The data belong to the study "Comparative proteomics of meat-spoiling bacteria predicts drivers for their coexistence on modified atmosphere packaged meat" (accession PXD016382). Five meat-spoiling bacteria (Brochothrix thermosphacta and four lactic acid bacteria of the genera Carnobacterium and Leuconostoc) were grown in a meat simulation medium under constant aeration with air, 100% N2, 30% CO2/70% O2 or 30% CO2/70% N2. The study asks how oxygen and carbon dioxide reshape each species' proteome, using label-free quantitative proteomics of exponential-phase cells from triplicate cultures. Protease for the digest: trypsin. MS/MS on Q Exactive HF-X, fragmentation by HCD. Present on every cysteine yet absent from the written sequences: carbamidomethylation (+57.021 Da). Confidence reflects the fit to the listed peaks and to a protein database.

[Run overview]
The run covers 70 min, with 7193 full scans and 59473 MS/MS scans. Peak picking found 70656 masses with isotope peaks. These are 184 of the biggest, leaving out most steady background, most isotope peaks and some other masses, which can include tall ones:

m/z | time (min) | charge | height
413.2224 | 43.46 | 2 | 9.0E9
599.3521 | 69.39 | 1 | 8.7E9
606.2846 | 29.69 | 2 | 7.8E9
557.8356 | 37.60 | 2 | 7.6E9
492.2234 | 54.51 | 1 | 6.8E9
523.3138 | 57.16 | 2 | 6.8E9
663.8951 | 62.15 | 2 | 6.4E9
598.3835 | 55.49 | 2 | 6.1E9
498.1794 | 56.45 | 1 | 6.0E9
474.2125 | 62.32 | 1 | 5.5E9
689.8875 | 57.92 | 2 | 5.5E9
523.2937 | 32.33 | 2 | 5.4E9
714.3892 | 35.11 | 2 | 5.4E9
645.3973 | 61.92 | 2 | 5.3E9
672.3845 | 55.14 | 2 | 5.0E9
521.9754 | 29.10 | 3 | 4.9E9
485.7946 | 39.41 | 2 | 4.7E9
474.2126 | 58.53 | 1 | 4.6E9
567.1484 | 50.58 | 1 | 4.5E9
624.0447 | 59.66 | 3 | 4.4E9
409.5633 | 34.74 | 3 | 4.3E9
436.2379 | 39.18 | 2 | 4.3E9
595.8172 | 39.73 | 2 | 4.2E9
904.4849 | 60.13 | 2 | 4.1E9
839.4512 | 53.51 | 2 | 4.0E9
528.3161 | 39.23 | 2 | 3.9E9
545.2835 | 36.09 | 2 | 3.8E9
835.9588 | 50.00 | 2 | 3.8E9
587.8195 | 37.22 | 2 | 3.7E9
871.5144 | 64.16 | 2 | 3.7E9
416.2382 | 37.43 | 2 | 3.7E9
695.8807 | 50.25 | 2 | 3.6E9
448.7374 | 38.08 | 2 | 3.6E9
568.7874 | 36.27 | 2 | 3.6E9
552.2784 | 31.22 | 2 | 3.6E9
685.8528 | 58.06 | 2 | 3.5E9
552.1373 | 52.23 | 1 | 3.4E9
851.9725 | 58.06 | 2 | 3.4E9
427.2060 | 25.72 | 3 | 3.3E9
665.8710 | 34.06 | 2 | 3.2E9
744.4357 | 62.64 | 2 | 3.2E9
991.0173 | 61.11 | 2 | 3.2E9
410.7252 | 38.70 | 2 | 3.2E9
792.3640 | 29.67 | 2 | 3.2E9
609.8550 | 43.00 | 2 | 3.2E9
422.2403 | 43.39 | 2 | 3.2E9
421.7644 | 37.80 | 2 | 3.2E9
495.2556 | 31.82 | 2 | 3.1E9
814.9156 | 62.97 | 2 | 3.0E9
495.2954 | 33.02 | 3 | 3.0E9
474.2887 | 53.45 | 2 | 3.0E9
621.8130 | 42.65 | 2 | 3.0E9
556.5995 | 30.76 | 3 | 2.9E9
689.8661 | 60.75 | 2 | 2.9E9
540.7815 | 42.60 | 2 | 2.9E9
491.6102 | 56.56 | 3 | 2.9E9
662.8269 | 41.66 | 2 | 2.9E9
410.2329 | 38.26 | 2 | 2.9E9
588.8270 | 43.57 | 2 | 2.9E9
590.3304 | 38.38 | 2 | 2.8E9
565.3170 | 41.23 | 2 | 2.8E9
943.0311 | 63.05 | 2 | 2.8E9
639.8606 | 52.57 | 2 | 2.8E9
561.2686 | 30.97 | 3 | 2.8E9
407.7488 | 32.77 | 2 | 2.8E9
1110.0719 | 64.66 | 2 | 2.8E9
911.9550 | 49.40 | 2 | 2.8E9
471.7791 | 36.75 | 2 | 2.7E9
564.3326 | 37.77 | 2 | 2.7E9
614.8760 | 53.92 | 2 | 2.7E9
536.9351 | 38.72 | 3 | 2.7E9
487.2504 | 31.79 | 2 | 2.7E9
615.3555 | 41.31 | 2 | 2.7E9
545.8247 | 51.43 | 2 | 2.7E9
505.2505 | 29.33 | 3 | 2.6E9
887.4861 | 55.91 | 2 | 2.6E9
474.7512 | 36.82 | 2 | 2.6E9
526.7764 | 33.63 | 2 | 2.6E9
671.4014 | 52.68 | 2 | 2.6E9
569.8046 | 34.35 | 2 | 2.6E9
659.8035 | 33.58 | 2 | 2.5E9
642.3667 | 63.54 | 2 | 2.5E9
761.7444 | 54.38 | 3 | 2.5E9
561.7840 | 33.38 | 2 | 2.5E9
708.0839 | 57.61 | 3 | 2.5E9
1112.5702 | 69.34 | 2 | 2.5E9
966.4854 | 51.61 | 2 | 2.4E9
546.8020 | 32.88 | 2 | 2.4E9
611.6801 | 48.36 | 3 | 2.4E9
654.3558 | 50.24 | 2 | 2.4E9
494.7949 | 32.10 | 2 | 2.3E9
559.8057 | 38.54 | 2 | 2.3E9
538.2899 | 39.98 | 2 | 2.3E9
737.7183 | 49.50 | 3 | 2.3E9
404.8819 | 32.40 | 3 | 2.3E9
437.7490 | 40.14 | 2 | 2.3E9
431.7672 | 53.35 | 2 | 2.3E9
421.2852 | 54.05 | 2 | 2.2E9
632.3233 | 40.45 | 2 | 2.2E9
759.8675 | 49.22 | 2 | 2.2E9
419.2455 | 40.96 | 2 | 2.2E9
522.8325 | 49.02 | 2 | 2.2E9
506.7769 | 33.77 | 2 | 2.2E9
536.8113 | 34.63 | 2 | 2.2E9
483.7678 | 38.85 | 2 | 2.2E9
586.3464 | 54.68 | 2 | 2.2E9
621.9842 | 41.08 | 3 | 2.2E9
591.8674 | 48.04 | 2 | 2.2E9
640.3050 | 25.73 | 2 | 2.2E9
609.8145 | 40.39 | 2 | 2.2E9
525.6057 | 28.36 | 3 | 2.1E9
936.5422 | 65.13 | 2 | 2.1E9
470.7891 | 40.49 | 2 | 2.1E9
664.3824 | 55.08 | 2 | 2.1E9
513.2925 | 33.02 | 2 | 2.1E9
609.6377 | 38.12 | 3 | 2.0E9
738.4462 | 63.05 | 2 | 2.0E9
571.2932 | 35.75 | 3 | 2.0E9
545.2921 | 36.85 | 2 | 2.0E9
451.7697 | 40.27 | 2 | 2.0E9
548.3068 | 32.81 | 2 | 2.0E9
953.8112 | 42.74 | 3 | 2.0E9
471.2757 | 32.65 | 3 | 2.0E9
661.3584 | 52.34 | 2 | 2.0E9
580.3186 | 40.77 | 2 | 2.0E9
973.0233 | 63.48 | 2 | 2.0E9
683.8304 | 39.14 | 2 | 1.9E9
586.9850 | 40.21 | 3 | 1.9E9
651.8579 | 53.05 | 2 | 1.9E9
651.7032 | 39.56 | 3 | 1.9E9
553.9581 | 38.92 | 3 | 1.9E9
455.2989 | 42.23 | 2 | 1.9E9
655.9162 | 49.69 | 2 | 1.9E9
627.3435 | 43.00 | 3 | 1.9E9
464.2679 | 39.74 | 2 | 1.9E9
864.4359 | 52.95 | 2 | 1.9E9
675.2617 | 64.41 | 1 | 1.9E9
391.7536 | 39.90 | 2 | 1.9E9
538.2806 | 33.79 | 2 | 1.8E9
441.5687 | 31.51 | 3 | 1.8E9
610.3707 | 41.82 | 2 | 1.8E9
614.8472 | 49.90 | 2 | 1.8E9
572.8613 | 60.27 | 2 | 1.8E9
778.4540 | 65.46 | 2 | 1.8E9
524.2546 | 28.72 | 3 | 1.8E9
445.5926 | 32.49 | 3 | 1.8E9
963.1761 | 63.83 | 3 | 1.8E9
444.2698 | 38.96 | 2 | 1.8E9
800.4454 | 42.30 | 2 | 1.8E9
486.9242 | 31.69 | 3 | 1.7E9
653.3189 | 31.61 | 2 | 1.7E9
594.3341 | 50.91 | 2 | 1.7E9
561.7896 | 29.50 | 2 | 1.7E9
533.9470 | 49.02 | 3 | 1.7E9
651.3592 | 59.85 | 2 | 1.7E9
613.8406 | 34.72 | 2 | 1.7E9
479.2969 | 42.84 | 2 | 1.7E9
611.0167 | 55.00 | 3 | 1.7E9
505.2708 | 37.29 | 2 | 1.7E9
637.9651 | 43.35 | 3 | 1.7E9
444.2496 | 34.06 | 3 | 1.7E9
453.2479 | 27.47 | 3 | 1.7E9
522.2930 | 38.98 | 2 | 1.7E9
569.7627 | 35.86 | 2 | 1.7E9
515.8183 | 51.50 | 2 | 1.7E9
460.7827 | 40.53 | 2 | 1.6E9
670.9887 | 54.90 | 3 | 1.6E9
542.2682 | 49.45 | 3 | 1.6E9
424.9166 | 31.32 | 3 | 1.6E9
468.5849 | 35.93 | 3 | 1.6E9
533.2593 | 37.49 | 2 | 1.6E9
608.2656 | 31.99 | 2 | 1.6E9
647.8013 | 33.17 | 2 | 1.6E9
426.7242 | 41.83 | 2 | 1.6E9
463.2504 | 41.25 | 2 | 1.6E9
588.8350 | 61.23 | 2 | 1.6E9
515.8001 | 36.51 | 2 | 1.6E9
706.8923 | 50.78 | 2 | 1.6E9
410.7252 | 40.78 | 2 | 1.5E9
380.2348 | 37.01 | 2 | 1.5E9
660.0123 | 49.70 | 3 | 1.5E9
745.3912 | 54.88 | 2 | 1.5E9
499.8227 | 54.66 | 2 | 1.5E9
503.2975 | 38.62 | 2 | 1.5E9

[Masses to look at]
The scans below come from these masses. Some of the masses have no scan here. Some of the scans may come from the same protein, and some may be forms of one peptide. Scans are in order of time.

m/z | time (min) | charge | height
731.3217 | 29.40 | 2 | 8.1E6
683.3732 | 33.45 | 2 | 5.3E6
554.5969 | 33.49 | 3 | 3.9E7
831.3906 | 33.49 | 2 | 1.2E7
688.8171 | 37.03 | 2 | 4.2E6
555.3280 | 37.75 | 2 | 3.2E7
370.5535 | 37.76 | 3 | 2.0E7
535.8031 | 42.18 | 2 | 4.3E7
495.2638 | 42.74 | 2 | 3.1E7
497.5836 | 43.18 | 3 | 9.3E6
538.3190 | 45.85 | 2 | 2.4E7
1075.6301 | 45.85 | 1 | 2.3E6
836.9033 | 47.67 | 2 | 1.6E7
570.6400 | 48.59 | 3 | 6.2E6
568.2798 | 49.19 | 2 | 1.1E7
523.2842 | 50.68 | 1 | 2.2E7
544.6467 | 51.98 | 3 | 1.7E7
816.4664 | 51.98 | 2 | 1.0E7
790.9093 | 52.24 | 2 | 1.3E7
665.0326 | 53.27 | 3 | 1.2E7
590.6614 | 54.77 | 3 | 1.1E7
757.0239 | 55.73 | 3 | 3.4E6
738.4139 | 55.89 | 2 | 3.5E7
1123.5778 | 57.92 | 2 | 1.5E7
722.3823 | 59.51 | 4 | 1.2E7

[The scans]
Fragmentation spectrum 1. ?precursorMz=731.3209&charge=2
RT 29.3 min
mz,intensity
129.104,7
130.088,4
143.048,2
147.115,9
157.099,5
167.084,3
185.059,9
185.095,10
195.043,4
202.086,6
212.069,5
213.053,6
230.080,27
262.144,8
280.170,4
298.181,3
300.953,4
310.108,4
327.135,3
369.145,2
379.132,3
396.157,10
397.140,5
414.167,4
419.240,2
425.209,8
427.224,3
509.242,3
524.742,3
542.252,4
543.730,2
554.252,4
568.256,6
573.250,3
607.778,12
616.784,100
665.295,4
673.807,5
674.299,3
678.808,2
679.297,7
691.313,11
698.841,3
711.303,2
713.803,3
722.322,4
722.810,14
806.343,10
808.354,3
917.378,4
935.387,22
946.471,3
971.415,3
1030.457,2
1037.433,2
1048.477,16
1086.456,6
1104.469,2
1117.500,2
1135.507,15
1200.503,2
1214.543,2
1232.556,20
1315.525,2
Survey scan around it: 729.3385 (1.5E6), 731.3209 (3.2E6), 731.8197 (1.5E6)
Best match: DNPSIEDHEYDK (0.99)
Protein: DNA ligase (ligA, A0A7Z8D0D8)
Peak identities:
129.104: y1-H2O
130.088: y1-NH3
147.115: y1
157.099: internal PS-CO
167.084: internal PS-H2O
185.095: internal PS
202.086: a2
212.069: b2-H2O
213.053: b2-NH3
230.080: b2
262.144: y2
280.170: internal PSI-H2O
298.181: internal PSI
310.108: b3-NH3
327.135: b3
396.157: b4-H2O
397.140: b4-NH3
414.167: b4
425.209: y3
427.224: internal PSIE
509.242: b5-H2O
524.742: y8++
542.252: internal PSIED
554.252: y4
568.256: y9++
607.778: y10-H2O++
616.784: y10++
665.295: y11-NH3++
673.807: y11++
691.313: y5
722.322: p-H2O++
722.810: p-NH3++
806.343: y6
917.378: y7-H2O
935.387: y7
1030.457: y8-H2O
1037.433: b9
1048.477: y8
1117.500: y9-H2O
1135.507: y9
1200.503: b10
1214.543: y10-H2O
1232.556: y10
1315.525: b11

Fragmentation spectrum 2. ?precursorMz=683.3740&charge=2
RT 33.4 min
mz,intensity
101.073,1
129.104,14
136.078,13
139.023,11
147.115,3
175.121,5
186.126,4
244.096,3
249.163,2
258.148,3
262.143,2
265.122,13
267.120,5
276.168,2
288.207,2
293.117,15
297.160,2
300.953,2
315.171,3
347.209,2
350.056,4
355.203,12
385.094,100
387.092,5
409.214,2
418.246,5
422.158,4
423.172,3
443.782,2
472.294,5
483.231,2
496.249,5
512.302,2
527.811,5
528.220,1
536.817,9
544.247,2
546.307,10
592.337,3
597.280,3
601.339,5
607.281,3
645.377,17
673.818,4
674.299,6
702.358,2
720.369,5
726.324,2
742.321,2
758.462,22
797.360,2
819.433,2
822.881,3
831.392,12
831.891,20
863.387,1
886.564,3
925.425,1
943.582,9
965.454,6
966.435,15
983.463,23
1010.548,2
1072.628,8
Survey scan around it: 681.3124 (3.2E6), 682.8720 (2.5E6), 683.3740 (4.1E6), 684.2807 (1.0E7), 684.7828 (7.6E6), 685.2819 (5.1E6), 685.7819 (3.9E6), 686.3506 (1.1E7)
Best match: YEEGKLVQAATR via the M+1 peak (0.99)
Protein: DNA ligase (ligA, A0A7Z8D0D8)
Peak identities:
101.073: imm. Q
136.078: imm. Y
175.121: y1
265.122: a2
276.168: y2
293.117: b2
297.160: internal EGK-H2O
315.171: internal EGK
347.209: y3
418.246: y4
422.158: b3
443.782: y8++
472.294: y9++
527.811: y10-H2O++
536.817: y10++
546.307: y5
592.337: y11-H2O++
601.339: y11++
607.281: b5
645.377: y6
702.358: b6-H2O
720.369: b6
758.462: y7
819.433: b7
886.564: y8
943.582: y9
1072.628: y10

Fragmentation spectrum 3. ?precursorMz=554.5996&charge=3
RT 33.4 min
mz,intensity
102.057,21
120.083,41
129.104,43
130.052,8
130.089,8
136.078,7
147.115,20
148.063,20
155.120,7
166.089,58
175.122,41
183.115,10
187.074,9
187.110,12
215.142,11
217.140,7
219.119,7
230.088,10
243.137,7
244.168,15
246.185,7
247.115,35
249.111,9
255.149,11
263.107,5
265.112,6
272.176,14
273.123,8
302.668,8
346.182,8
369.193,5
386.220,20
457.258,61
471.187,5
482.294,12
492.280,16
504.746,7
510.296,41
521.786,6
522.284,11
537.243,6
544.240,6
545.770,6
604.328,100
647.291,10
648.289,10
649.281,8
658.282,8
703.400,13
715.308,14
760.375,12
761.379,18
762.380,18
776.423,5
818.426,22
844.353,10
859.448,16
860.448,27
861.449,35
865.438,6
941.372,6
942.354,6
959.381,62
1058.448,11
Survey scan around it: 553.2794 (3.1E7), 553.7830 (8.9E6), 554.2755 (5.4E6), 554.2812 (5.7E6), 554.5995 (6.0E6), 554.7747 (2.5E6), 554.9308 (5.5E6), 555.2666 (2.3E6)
Best match: EREENGEDVFANPR (0.90)
Protein: DNA ligase (ligA, A0A7Z8D0D8)
Peak identities:
102.057: a1
120.083: imm. F
175.122: y1
187.074: internal GE
255.149: y2-NH3
272.176: y2
302.668: y5++
369.193: y3-NH3
386.220: y3
457.258: y4
471.187: b8-H2O++
544.240: b4
604.328: y5
658.282: b5
703.400: y6
715.308: b6
818.426: y7
844.353: b7
941.372: b8-H2O
942.354: b8-NH3
959.381: b8
1058.448: b9
Likely co-fragmented peptide: VM[Oxidation]VICENPK, charge 2, m/z 553.28; its peaks: y1 147.115, y2 244.168, b2 247.115, b3 346.182, y5 647.291, y6 760.375, y7 859.448

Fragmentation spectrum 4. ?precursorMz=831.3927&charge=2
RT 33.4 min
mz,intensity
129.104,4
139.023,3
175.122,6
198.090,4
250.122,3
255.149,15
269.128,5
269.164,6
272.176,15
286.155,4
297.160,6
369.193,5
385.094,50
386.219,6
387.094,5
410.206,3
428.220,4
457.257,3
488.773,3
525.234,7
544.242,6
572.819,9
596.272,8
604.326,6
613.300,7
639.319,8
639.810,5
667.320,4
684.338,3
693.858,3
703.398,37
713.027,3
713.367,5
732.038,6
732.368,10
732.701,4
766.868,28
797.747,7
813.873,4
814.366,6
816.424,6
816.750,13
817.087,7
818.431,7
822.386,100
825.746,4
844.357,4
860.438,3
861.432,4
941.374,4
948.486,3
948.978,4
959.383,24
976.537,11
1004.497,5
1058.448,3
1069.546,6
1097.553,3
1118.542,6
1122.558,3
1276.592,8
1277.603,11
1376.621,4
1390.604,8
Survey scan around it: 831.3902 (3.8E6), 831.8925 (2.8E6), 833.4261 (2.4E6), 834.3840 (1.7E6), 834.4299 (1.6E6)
The same neutral mass as scan 3, in a different charge state and at about the same time. Shared peaks include scan 3's b9, y1, y2, y3, y4, y5, y6 and y7.
Best match: EREENGEDVFANPR (0.99)
Protein: DNA ligase (ligA, A0A7Z8D0D8)
Peak identities:
175.122: y1
255.149: y2-NH3
269.128: b2-NH3
272.176: y2
286.155: b2
369.193: y3-NH3
386.219: y3
457.257: y4
544.242: b4
604.326: y5
703.398: y6
766.868: y13++
818.431: y7
822.386: p-H2O++
844.357: b7
941.374: b8-H2O
959.383: b8
1004.497: y9
1058.448: b9
1118.542: y10
1376.621: y12
1390.604: b12

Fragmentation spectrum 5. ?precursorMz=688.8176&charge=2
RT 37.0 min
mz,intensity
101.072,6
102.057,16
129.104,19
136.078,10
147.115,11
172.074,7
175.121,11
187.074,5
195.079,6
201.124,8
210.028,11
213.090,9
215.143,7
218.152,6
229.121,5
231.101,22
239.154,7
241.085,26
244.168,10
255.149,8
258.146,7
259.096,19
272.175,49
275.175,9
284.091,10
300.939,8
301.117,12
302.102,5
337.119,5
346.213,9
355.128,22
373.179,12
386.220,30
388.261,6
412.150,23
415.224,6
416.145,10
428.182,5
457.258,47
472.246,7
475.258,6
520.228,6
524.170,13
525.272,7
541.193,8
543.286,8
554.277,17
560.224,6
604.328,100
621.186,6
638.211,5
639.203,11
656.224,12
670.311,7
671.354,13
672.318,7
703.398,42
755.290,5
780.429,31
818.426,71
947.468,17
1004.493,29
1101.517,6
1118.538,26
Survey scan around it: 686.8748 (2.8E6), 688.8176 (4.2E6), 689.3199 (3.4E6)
Compared with scan 4, the neutral mass is about 285.15 Da lighter. Shared peaks include scan 4's y2, y3, y4, y5, y6, y7, y9 and y10. Moved by the same mass: scan 4's b4 to 259.096 (b2 here).
Best match: EENGEDVFANPR (0.99)
Protein: DNA ligase (ligA, A0A7Z8D0D8)
Peak identities:
102.057: a1
172.074: internal NG
175.121: y1
187.074: internal GE
231.101: a2
241.085: b2-H2O
255.149: y2-NH3
259.096: b2
272.175: y2
284.091: internal GED-H2O
301.117: internal ENG
302.102: internal GED
355.128: b3-H2O
386.220: y3
412.150: b4-H2O
416.145: internal NGED
457.258: y4
541.193: b5-H2O
604.328: y5
656.224: b6-H2O
703.398: y6
755.290: b7-H2O
818.426: y7
947.468: y8
1004.493: y9
1101.517: y10-NH3
1118.538: y10

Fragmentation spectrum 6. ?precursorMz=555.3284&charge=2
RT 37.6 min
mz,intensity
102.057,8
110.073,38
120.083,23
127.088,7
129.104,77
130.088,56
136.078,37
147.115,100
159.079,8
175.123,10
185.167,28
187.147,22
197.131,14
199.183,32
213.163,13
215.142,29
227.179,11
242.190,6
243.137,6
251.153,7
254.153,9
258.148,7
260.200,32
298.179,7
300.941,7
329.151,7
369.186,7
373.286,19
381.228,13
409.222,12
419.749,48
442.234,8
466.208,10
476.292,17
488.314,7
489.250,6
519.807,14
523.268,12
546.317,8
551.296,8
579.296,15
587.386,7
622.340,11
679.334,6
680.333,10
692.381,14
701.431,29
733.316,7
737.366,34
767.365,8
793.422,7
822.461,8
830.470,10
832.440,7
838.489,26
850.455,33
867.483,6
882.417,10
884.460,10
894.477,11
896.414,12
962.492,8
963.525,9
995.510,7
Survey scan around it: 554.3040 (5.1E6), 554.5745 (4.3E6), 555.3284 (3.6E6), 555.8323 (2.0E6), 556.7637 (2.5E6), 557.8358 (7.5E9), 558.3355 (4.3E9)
Best match: ASLHNVDLIK (0.99)
Protein: DNA ligase (ligA, A0A7Z8D0D8)
Peak identities:
110.073: imm. H
129.104: y1-H2O
130.088: y1-NH3
147.115: y1
159.079: b2
199.183: internal LI-CO
227.179: internal LI
242.190: y2-H2O
251.153: internal LH
254.153: b3-H2O
260.200: y2
329.151: internal NVD
369.186: b7++
373.286: y3
381.228: a4
409.222: b4
419.749: y7++
442.234: internal NVDL
466.208: internal HNVD
476.292: y8++
488.314: y4
519.807: y9++
523.268: b5
546.317: p-H2O++
587.386: y5
622.340: b6
701.431: y6
737.366: b7
822.461: a8
832.440: b8-H2O
838.489: y7
850.455: b8

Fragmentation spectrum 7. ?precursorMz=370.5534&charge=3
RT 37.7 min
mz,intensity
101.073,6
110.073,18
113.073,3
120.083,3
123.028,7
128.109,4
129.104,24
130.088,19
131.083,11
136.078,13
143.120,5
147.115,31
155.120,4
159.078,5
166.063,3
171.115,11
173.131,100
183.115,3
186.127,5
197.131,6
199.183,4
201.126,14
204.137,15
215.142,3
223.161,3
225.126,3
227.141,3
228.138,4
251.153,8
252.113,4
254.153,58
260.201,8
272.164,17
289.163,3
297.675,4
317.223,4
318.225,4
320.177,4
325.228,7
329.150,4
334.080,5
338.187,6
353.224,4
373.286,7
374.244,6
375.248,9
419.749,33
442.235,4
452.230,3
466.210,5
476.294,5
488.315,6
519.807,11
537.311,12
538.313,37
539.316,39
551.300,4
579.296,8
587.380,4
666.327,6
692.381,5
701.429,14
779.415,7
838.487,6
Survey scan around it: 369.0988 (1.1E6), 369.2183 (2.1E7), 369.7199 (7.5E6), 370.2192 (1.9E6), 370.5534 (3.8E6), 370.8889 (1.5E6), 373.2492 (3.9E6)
Same neutral mass as scan 6, in a different charge state and at about the same time. The peaks in common include scan 6's y3, y4, y5, y6, y7, y7++, y8++ and y9++.
Best match: ASLHNVDLIK (0.99)
Protein: DNA ligase (ligA, A0A7Z8D0D8)
Peak identities:
110.073: imm. H
129.104: y1-H2O
130.088: y1-NH3
131.083: a2
147.115: y1
159.078: b2
254.153: b3-H2O
260.201: y2
272.164: b3
320.177: internal SLH-H2O
329.150: internal NVD
338.187: internal SLH
373.286: y3
419.749: y7++
442.235: internal NVDL
452.230: internal SLHN
466.210: internal HNVD
476.294: y8++
488.315: y4
519.807: y9++
587.380: y5
701.429: y6
838.487: y7

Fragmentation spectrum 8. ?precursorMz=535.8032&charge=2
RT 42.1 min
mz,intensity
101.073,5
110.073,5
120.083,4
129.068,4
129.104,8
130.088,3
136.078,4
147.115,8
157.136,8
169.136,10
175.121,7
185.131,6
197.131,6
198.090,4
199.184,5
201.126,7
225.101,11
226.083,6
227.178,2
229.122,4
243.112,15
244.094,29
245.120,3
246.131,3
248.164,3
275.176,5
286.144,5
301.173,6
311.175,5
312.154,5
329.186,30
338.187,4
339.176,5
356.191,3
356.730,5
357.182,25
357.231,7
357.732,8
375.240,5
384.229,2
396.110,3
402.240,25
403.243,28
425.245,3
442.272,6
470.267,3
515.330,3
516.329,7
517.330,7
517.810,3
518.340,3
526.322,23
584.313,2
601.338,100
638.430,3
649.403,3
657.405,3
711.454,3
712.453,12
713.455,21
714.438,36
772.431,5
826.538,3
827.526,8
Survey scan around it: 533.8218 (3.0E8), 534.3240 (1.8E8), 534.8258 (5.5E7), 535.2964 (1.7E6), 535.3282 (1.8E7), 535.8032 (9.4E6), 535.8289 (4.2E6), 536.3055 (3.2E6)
Best match: AGDIIPEVTR (0.99)
Protein: DNA ligase (ligA, A0A7Z8D0D8)
Peak identities:
101.073: a2
129.068: b2
175.121: y1
226.083: b3-H2O
244.094: b3
286.144: internal GDI
301.173: y5++
329.186: a4
357.182: b4
357.231: y3-H2O
375.240: y3
442.272: a5
470.267: b5
584.313: y5-NH3
601.338: y5

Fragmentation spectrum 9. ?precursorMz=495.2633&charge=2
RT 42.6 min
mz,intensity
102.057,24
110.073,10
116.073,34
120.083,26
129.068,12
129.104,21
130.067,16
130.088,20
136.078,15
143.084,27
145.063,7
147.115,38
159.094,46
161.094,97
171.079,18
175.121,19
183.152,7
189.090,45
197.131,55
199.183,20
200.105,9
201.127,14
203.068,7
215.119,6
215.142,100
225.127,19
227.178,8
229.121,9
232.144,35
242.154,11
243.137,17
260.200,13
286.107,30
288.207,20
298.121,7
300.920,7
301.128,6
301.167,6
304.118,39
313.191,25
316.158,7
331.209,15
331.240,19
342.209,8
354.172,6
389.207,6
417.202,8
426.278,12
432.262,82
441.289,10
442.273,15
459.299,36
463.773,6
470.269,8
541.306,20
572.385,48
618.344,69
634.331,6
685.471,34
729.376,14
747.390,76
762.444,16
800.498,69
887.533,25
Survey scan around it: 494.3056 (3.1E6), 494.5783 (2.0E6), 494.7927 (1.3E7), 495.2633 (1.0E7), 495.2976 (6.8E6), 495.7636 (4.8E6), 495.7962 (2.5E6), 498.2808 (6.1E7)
Best match: EIEWTVGR (0.99)
Protein: DNA ligase (ligA, A0A7Z8D0D8)
Peak identities:
102.057: a1
159.094: imm. W
175.121: y1
215.119: y2-NH3
215.142: a2
225.127: b2-H2O
232.144: y2
243.137: b2
354.172: b3-H2O
432.262: y4
618.344: y5
729.376: y6-H2O
747.390: y6

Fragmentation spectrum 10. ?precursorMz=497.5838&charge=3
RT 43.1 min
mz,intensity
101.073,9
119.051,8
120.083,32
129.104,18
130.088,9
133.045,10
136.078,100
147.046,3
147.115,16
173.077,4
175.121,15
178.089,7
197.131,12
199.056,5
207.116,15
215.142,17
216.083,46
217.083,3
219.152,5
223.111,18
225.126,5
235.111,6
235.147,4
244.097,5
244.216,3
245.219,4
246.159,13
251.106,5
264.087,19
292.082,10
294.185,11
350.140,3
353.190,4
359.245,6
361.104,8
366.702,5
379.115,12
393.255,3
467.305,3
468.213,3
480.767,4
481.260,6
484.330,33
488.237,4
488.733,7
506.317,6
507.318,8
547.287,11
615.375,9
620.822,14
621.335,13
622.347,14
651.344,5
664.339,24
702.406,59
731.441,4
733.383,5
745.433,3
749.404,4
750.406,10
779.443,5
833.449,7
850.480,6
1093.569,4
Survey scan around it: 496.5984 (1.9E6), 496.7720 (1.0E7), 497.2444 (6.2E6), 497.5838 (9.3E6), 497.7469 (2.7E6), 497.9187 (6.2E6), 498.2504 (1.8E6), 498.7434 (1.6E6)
Best match: YSFDQAKEEVFK (0.99)
Protein: DNA ligase (ligA, A0A7Z8D0D8)
Peak identities:
101.073: imm. Q
120.083: imm. F
129.104: y1-H2O
130.088: y1-NH3
136.078: imm. Y
147.115: y1
197.131: y3++
223.111: a2
251.106: b2
294.185: y2
350.140: internal SFD
393.255: y3
480.767: y8-H2O++
481.260: y8-NH3++
547.287: y9++
620.822: y10++
651.344: y5
664.339: y11++
779.443: y6
833.449: y7-NH3
850.480: y7
1093.569: y9
Likely co-fragmented peptide: CMSMPLVR, charge 2, m/z 497.24; its peaks: y1 175.121, b2 292.082, b3 379.115, y4 484.330, y5 615.375, y6 702.406

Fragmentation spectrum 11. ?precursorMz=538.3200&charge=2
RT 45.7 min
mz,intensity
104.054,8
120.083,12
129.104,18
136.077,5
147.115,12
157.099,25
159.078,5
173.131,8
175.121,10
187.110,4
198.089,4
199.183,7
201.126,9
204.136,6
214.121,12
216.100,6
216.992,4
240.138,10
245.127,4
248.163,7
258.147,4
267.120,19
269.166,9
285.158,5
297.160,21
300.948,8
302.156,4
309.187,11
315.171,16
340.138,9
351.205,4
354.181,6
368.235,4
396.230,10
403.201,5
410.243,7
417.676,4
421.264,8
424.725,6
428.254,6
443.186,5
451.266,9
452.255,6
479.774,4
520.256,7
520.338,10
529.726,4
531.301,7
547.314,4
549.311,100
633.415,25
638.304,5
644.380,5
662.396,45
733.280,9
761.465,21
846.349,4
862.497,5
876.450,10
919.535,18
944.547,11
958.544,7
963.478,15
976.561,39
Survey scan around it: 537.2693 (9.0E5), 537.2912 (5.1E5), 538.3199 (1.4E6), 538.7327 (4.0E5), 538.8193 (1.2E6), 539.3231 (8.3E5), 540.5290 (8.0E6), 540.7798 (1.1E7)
Best match: VGGTVLPGFTK (0.99)
Protein: DNA ligase (ligA, A0A7Z8D0D8)
Peak identities:
120.083: imm. F
129.104: a2
147.115: y1
157.099: b2
159.078: internal GT
173.131: internal TV-CO
198.089: internal GGT-H2O
201.126: internal TV
214.121: b3
216.100: internal GGT
240.138: internal GTV-H2O
248.163: y2
258.147: internal GTV
297.160: b4-H2O
302.156: internal PGF
315.171: b4
396.230: b5-H2O
403.201: internal PGFT
451.266: y9-H2O++
452.255: y4
479.774: y10-H2O++
531.301: y5-H2O
549.311: y5
644.380: y6-H2O
662.396: y6
761.465: y7
919.535: y9
958.544: y10-H2O
976.561: y10

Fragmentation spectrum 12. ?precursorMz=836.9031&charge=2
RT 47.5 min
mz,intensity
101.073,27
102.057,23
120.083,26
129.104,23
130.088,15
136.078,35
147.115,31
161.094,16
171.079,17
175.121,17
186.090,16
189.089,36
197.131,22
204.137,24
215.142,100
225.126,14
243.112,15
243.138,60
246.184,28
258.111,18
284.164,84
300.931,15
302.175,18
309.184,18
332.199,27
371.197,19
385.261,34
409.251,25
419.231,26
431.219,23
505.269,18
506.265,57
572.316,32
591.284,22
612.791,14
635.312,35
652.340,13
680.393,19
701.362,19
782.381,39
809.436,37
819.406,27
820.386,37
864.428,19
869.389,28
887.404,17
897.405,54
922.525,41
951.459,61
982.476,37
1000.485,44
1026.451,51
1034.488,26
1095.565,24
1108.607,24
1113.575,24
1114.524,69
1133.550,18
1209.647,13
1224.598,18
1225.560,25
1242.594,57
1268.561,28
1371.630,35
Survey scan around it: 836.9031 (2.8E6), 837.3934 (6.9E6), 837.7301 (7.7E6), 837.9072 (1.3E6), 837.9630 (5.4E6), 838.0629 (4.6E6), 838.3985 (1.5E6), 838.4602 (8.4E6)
Best match: STLEQYSYEYYVK (0.99)
Protein: DNA ligase (ligA, A0A7Z8D0D8)
Peak identities:
101.073: imm. Q
102.057: imm. E
129.104: y1-H2O
130.088: y1-NH3
136.078: imm. Y
147.115: y1
161.094: a2
171.079: b2-H2O
189.089: b2
246.184: y2
284.164: b3-H2O
302.175: b3
371.197: internal LEQ
409.251: y3
431.219: b4
572.316: y4
612.791: y9-H2O++
701.362: y5
864.428: y6
951.459: y7
1114.524: y8
1225.560: y9-NH3
1242.594: y9
1371.630: y10

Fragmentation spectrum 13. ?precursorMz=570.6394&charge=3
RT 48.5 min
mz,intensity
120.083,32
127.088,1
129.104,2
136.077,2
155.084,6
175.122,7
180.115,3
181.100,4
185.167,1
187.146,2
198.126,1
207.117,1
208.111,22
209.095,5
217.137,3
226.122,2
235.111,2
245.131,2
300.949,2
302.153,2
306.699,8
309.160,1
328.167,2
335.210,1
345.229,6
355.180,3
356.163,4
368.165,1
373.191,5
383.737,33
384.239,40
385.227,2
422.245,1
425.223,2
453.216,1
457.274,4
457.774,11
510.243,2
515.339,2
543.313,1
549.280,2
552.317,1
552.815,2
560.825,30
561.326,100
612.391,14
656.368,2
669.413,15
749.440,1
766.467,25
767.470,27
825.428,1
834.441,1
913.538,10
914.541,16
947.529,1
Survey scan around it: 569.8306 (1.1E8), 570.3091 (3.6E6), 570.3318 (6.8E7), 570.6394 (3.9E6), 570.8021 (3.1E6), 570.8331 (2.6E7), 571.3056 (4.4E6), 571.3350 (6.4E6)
Best match: KLVEGEVEYLCELK via the M+1 peak (0.20) or KLVEGEVEYICELK via the M+1 peak (0.20) or something unlisted (0.60)
The sequence fits with Ile and with Leu.
Protein: DNA ligase (ligA, A0A7Z8D0D8), if the peptide is right
Peak identities (top candidate):
136.077: imm. Y
549.280: y4
656.368: b6
825.428: y6

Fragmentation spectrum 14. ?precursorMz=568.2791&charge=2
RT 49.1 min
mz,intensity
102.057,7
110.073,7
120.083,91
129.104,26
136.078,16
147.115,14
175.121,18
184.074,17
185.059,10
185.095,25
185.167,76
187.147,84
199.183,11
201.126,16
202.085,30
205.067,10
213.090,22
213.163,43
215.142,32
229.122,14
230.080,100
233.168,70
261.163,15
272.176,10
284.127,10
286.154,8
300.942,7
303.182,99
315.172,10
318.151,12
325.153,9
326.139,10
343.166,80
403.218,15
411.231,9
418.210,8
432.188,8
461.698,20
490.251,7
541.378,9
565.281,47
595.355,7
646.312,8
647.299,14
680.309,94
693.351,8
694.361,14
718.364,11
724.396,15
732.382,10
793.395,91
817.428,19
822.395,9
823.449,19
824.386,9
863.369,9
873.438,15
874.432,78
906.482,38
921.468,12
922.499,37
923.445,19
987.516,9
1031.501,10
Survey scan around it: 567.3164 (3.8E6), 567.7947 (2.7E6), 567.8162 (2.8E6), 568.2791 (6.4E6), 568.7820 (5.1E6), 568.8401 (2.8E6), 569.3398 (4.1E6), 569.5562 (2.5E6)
Best match: NDLLDFDQR (0.99)
Protein: DNA ligase (ligA, A0A7Z8D0D8)
Peak identities:
120.083: imm. F
175.121: y1
201.126: internal DL-CO
202.085: a2
229.122: internal DL
230.080: b2
286.154: y2-NH3
303.182: y2
315.172: a3
325.153: b3-H2O
326.139: b3-NH3
343.166: b3
418.210: y3
565.281: y4
680.309: y5
793.395: y6
906.482: y7

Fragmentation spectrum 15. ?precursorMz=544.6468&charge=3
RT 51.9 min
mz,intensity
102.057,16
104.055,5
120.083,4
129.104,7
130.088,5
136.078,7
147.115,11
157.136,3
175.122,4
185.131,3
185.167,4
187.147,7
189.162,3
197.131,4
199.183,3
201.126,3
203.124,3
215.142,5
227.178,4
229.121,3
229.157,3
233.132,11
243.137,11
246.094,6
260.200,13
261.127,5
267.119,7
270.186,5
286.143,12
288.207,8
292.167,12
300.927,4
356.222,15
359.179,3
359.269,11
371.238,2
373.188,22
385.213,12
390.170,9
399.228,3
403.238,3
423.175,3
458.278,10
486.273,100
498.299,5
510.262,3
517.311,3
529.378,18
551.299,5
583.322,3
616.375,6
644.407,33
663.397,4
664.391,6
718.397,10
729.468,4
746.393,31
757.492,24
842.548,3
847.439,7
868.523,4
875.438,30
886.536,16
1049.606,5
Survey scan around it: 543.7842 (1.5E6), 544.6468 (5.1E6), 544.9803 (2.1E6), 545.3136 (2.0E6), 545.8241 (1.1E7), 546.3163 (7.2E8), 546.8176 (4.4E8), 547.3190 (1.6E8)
Best match: RSELPYEIDGIVIK (0.99)
Protein: DNA ligase (ligA, A0A7Z8D0D8)
Peak identities:
102.057: imm. E
129.104: y1-H2O
130.088: y1-NH3
136.078: imm. Y
147.115: y1
201.126: internal ID-CO
215.142: internal EL-CO
229.121: internal ID
233.132: internal PY-CO
243.137: internal EL
260.200: y2
261.127: internal PY
270.186: internal GIV
286.143: internal IDG
292.167: b5++
359.269: y3
373.188: b3
385.213: internal DGIV
390.170: internal PYE
399.228: internal IDGI
458.278: a4
486.273: b4
529.378: y5
583.322: b5
644.407: y6
718.397: a6
746.393: b6
757.492: y7
847.439: a7
868.523: y8-H2O
875.438: b7
886.536: y8
1049.606: y9

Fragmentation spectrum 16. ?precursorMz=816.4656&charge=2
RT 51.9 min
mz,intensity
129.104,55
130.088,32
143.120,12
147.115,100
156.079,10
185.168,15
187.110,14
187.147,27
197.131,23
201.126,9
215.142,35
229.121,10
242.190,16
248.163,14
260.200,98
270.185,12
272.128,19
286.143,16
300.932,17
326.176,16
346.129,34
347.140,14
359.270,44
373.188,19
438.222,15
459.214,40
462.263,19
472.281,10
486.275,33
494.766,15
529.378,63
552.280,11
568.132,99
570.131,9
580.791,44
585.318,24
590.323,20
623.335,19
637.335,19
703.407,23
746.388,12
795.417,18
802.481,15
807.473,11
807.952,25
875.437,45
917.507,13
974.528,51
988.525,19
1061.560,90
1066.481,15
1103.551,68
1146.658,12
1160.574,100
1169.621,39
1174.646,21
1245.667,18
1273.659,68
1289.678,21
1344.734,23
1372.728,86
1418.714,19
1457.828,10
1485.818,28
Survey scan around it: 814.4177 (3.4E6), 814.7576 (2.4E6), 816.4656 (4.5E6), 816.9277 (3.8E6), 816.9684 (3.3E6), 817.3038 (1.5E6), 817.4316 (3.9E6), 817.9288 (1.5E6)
The same neutral mass as scan 15, at another charge and at about the same time. Shared peaks include scan 15's b3, b4, b6, b7, y1, y2, y3 and y5.
Best match: RSELPYEIDGIVIK (0.99)
Protein: DNA ligase (ligA, A0A7Z8D0D8)
Peak identities:
129.104: y1-H2O
130.088: y1-NH3
147.115: y1
201.126: internal ID-CO
229.121: internal ID
242.190: y2-H2O
260.200: y2
270.185: internal GIV
286.143: internal IDG
359.270: y3
373.188: b3
438.222: b7++
486.275: b4
494.766: b8++
529.378: y5
552.280: b9++
580.791: b10++
637.335: b11++
746.388: b6
807.952: p-NH3++
875.437: b7
988.525: b8
1103.551: b9
1146.658: y10
1160.574: b10
1245.667: a11
1273.659: b11
1344.734: a12
1372.728: b12
1457.828: a13
1485.818: b13

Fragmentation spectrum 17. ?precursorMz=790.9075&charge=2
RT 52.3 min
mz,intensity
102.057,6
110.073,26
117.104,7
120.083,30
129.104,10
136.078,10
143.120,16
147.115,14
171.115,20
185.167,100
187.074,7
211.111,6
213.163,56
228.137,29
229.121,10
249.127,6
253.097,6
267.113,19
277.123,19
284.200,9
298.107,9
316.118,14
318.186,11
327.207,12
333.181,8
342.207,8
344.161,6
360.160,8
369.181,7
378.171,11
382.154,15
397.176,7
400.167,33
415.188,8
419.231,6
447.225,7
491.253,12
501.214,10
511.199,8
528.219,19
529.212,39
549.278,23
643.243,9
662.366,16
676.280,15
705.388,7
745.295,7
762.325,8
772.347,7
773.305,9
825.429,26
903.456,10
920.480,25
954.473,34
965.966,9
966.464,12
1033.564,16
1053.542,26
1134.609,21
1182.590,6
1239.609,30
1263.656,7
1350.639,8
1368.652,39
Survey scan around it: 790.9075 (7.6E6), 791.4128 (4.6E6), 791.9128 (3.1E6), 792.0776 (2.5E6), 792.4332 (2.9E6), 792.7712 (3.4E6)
Best match: LVEGEVEYLCELK (0.50) or LVEGEVEYICELK (0.50)
The sequence fits with Ile and with Leu.
Protein: DNA ligase (ligA, A0A7Z8D0D8)
Peak identities (top candidate):
102.057: imm. E
129.104: y1-H2O
136.078: imm. Y
147.115: y1
185.167: a2
213.163: b2
298.107: internal EGE-H2O
316.118: internal EGE
342.207: b3
415.188: internal VEGE
549.278: y4
662.366: y5
825.429: y6
954.473: y7
1053.542: y8
1182.590: y9
1239.609: y10
1350.639: y11-H2O
1368.652: y11

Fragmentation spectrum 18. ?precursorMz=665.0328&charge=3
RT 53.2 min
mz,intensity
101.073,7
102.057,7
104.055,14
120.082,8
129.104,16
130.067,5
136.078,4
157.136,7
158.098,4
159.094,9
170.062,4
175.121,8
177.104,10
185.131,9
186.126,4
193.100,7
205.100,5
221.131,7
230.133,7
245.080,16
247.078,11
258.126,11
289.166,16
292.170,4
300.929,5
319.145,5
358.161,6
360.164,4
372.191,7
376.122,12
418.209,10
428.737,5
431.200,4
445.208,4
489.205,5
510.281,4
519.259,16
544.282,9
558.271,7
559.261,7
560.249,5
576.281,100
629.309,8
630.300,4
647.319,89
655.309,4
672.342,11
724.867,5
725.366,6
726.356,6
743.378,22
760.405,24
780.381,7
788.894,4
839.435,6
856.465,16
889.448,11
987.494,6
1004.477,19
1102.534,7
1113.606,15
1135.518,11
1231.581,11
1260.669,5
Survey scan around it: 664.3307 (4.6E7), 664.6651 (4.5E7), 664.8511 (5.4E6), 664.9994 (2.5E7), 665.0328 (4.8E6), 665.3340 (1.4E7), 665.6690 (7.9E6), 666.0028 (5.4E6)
Best match: WAIAYKFPAEEAQTIVR (0.90)
Protein: DNA ligase (ligA, A0A7Z8D0D8)
Peak identities:
102.057: imm. E
120.082: imm. F
136.078: imm. Y
159.094: imm. W
175.121: y1
230.133: a2
258.126: b2
1113.606: y10
1260.669: y11

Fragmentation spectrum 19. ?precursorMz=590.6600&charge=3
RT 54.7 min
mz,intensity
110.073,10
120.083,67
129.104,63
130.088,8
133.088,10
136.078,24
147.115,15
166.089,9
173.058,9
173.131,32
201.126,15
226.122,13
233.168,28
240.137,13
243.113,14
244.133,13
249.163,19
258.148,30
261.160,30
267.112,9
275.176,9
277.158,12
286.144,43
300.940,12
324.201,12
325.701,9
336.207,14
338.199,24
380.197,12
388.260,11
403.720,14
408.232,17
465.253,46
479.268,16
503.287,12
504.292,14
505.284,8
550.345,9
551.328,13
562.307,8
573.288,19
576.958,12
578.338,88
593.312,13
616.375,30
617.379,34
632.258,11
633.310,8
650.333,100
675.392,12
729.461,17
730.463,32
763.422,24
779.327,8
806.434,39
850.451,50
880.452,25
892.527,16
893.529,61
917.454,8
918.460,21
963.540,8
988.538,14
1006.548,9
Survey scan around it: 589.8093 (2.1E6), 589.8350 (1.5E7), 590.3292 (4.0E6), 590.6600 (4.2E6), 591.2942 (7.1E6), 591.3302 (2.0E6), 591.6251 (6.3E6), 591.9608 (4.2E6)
Best match: VVHEIPMLSLGNAFNK via the M+1 peak (0.99)
Protein: DNA ligase (ligA, A0A7Z8D0D8)
Peak identities:
110.073: imm. H
120.083: imm. F
129.104: y1-H2O
130.088: y1-NH3
147.115: y1
173.131: internal LS-CO
201.126: internal LS
240.137: y4++
243.113: internal GNA
244.133: y2-NH3
258.148: internal SLG
261.160: y2
267.112: internal HE
336.207: b3
338.199: b6++
380.197: internal HEI
403.720: b7++
408.232: y3
465.253: b4
479.268: y4
550.345: a5
578.338: b5
593.312: y5
633.310: y6-NH3
650.333: y6
675.392: b6
763.422: y7
806.434: b7
850.451: y8
963.540: y9
988.538: b9-H2O
1006.548: b9

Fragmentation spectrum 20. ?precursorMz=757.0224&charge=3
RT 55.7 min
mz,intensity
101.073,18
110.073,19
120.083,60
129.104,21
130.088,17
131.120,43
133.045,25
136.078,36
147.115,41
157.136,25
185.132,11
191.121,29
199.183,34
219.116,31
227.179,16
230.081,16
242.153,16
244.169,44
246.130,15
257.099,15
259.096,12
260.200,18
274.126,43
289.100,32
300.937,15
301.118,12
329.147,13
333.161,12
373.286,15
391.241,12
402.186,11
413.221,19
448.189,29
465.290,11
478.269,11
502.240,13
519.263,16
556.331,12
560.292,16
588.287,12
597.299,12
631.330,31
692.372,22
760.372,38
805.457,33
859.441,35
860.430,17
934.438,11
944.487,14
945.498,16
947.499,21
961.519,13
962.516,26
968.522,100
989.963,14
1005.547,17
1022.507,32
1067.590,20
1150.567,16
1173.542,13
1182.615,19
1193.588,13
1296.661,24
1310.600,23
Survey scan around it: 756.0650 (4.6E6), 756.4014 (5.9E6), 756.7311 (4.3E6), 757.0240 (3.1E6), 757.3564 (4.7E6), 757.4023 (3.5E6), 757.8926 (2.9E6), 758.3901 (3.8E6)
Best match: LCQSIEEVCQYVEAFHEK (0.99)
Protein: DNA ligase (ligA, A0A7Z8D0D8)
Peak identities:
101.073: imm. Q
110.073: imm. H
120.083: imm. F
129.104: y1-H2O
130.088: y1-NH3
133.045: imm. C(cam)
136.078: imm. Y
147.115: y1
246.130: a2
274.126: b2
402.186: b3
413.221: y3
560.292: y4
631.330: y5
760.372: y6
859.441: y7
934.438: y15++
989.963: y16-NH3++
1022.507: y8
1150.567: y9
1310.600: y10
Likely co-fragmented peptide: FANDVYLDVSFPK, charge 2, m/z 757.89; its peaks: b2 219.116, y2 244.169, b3 333.161, y3 391.241, b4 448.189, y4 478.269, y6 692.372, y7 805.457, y8 968.522, y9 1067.590, y10 1182.615, y11 1296.661

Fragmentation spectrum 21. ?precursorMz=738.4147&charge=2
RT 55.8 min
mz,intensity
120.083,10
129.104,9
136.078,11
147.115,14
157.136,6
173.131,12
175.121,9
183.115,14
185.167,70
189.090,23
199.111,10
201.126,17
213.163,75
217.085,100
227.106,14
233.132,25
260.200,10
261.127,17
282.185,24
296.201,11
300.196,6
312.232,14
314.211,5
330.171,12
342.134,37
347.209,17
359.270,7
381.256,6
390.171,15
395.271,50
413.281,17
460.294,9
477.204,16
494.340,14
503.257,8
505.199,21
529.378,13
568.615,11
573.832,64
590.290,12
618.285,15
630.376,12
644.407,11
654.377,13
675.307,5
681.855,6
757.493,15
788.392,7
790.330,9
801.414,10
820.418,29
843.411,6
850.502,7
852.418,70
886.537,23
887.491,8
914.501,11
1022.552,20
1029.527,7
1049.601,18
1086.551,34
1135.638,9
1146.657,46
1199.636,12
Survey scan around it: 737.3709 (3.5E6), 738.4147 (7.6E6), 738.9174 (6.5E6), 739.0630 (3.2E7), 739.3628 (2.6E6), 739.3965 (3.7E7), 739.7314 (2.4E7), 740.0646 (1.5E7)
Relative to scan 16, this peptide measures about 156.10 Da lighter. The peaks in common include scan 16's y1, y2, y3, y5 and y10. Moved by the same mass: scan 16's b3 to 217.085 (b2 here), b4 to 330.171 (b3 here), b6 to 590.290 (b5 here).
Best match: SELPYEIDGIVIK (0.99)
Protein: DNA ligase (ligA, A0A7Z8D0D8)
Peak identities:
129.104: y1-H2O
136.078: imm. Y
147.115: y1
189.090: a2
217.085: b2
260.200: y2
330.171: b3
359.270: y3
390.171: internal PYE
503.257: internal ELPY
529.378: y5
573.832: y10++
590.290: b5
618.285: internal PYEID
630.376: y11++
644.407: y6
675.307: internal PYEIDG
757.493: y7
886.537: y8
1049.601: y9
1146.657: y10

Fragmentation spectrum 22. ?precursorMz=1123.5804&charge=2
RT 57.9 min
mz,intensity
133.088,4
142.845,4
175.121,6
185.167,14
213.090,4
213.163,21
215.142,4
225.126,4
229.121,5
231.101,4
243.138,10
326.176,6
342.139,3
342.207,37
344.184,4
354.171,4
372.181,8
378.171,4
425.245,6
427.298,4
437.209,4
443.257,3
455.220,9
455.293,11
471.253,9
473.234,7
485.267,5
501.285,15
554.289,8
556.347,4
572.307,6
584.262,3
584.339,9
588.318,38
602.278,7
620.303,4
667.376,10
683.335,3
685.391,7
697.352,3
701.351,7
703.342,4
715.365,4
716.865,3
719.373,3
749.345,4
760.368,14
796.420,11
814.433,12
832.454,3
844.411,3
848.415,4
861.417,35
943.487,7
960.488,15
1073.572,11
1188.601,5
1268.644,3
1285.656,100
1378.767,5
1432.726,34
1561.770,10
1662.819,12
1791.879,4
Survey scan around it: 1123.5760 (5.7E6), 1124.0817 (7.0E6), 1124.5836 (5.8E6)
Best match: LVELETEFPDLVTGDSPTQR (0.99)
Protein: DNA ligase (ligA, A0A7Z8D0D8)
Peak identities:
175.121: y1
185.167: a2
213.090: internal PD
213.163: b2
215.142: internal EL-CO
225.126: internal EL-H2O
229.121: internal VE
231.101: internal ET
243.138: internal EL
326.176: internal PDL
342.207: b3
344.184: internal LET
354.171: internal ELE-H2O
372.181: internal ELE
378.171: internal TEF
425.245: internal PDLV
427.298: a4
455.293: b4
471.253: internal VELE
473.234: internal ELET
501.285: y4
584.339: b5
588.318: y5
667.376: b6-H2O
685.391: b6
703.342: y6
716.865: y13++
760.368: y7
796.420: b7-H2O
814.433: b7
861.417: y8
943.487: b8-H2O
960.488: y9
1073.572: y10
1188.601: y11
1285.656: y12
1432.726: y13
1561.770: y14
1662.819: y15
1791.879: y16

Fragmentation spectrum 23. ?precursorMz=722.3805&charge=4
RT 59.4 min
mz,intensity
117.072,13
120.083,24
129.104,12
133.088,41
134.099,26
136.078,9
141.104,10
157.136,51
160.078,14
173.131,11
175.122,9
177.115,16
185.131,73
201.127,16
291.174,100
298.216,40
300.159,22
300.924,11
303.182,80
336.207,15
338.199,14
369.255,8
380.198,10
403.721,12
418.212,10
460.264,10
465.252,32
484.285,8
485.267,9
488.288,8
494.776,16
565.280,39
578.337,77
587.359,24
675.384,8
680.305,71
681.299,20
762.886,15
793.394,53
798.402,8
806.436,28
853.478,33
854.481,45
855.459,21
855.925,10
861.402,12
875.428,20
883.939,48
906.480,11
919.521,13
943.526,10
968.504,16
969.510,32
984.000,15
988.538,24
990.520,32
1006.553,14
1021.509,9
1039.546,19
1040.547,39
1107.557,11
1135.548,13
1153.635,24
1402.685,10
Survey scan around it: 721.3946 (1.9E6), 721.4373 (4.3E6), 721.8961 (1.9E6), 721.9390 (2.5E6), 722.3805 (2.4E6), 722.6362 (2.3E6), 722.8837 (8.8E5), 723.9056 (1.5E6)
Best match: VVHEIPMLSLGNAFNKNDLLDFDQR via the M+1 peak (0.99)
Protein: DNA ligase (ligA, A0A7Z8D0D8)
Peak identities:
120.083: imm. F
173.131: internal LS-CO
175.122: y1
201.127: internal LS
303.182: y2
336.207: b3
338.199: b6++
380.198: internal HEI
403.721: b7++
418.212: y3
460.264: b8++
465.252: b4
494.776: b9-H2O++
565.280: y4
578.337: b5
680.305: y5
762.886: y12++
793.394: y6
798.402: y13++
806.436: b7
875.428: y15-NH3++
883.939: y15++
906.480: y7
919.521: b8
984.000: y17++
988.538: b9-H2O
990.520: b18++
1006.553: b9
1021.509: y8
1040.547: y18++
1135.548: y9

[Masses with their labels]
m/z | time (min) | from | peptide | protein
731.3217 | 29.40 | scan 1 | DNPSIEDHEYDK | ligA
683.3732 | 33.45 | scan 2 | YEEGKLVQAATR via the M+1 peak | ligA
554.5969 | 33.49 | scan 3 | EREENGEDVFANPR | ligA
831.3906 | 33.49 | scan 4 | EREENGEDVFANPR | ligA
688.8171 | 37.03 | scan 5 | EENGEDVFANPR | ligA
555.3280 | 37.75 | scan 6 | ASLHNVDLIK | ligA
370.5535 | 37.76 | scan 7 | ASLHNVDLIK | ligA
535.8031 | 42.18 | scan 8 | AGDIIPEVTR | ligA
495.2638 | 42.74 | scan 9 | EIEWTVGR | ligA
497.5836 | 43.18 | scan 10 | YSFDQAKEEVFK | ligA
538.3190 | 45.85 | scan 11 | VGGTVLPGFTK | ligA
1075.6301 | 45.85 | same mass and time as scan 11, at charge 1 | VGGTVLPGFTK | ligA
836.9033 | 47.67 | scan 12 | STLEQYSYEYYVK | ligA
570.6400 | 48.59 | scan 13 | KLVEGEVEYLCELK via the M+1 peak (only a guess) | ligA, if the peptide is right
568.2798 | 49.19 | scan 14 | NDLLDFDQR | ligA
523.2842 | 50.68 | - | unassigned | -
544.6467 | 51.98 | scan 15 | RSELPYEIDGIVIK | ligA
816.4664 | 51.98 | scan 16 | RSELPYEIDGIVIK | ligA
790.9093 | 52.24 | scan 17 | LVEGEVEYLCELK (I or L uncertain) | ligA
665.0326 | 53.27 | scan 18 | WAIAYKFPAEEAQTIVR | ligA
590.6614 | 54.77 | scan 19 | VVHEIPMLSLGNAFNK via the M+1 peak | ligA
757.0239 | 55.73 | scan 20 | LCQSIEEVCQYVEAFHEK | ligA
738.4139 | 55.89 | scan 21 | SELPYEIDGIVIK | ligA
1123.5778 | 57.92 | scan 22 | LVELETEFPDLVTGDSPTQR | ligA
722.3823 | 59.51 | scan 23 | VVHEIPMLSLGNAFNKNDLLDFDQR via the M+1 peak | ligA

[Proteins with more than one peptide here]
- Scans 1, 2, 3, 4, 5, 6, 7, 8, 9, 10, 11, 12, 14, 15, 16, 17, 18, 19, 20, 21, 22 and 23: 19 peptides of DNA ligase (ligA, A0A7Z8D0D8). These scans cover residues 5-16, 19-43, 48-103, 107-119, 129-140, 188-201, 259-290, 309-333, 356-365 and 380-389 of its 674 residues. Scan 13 may belong here too.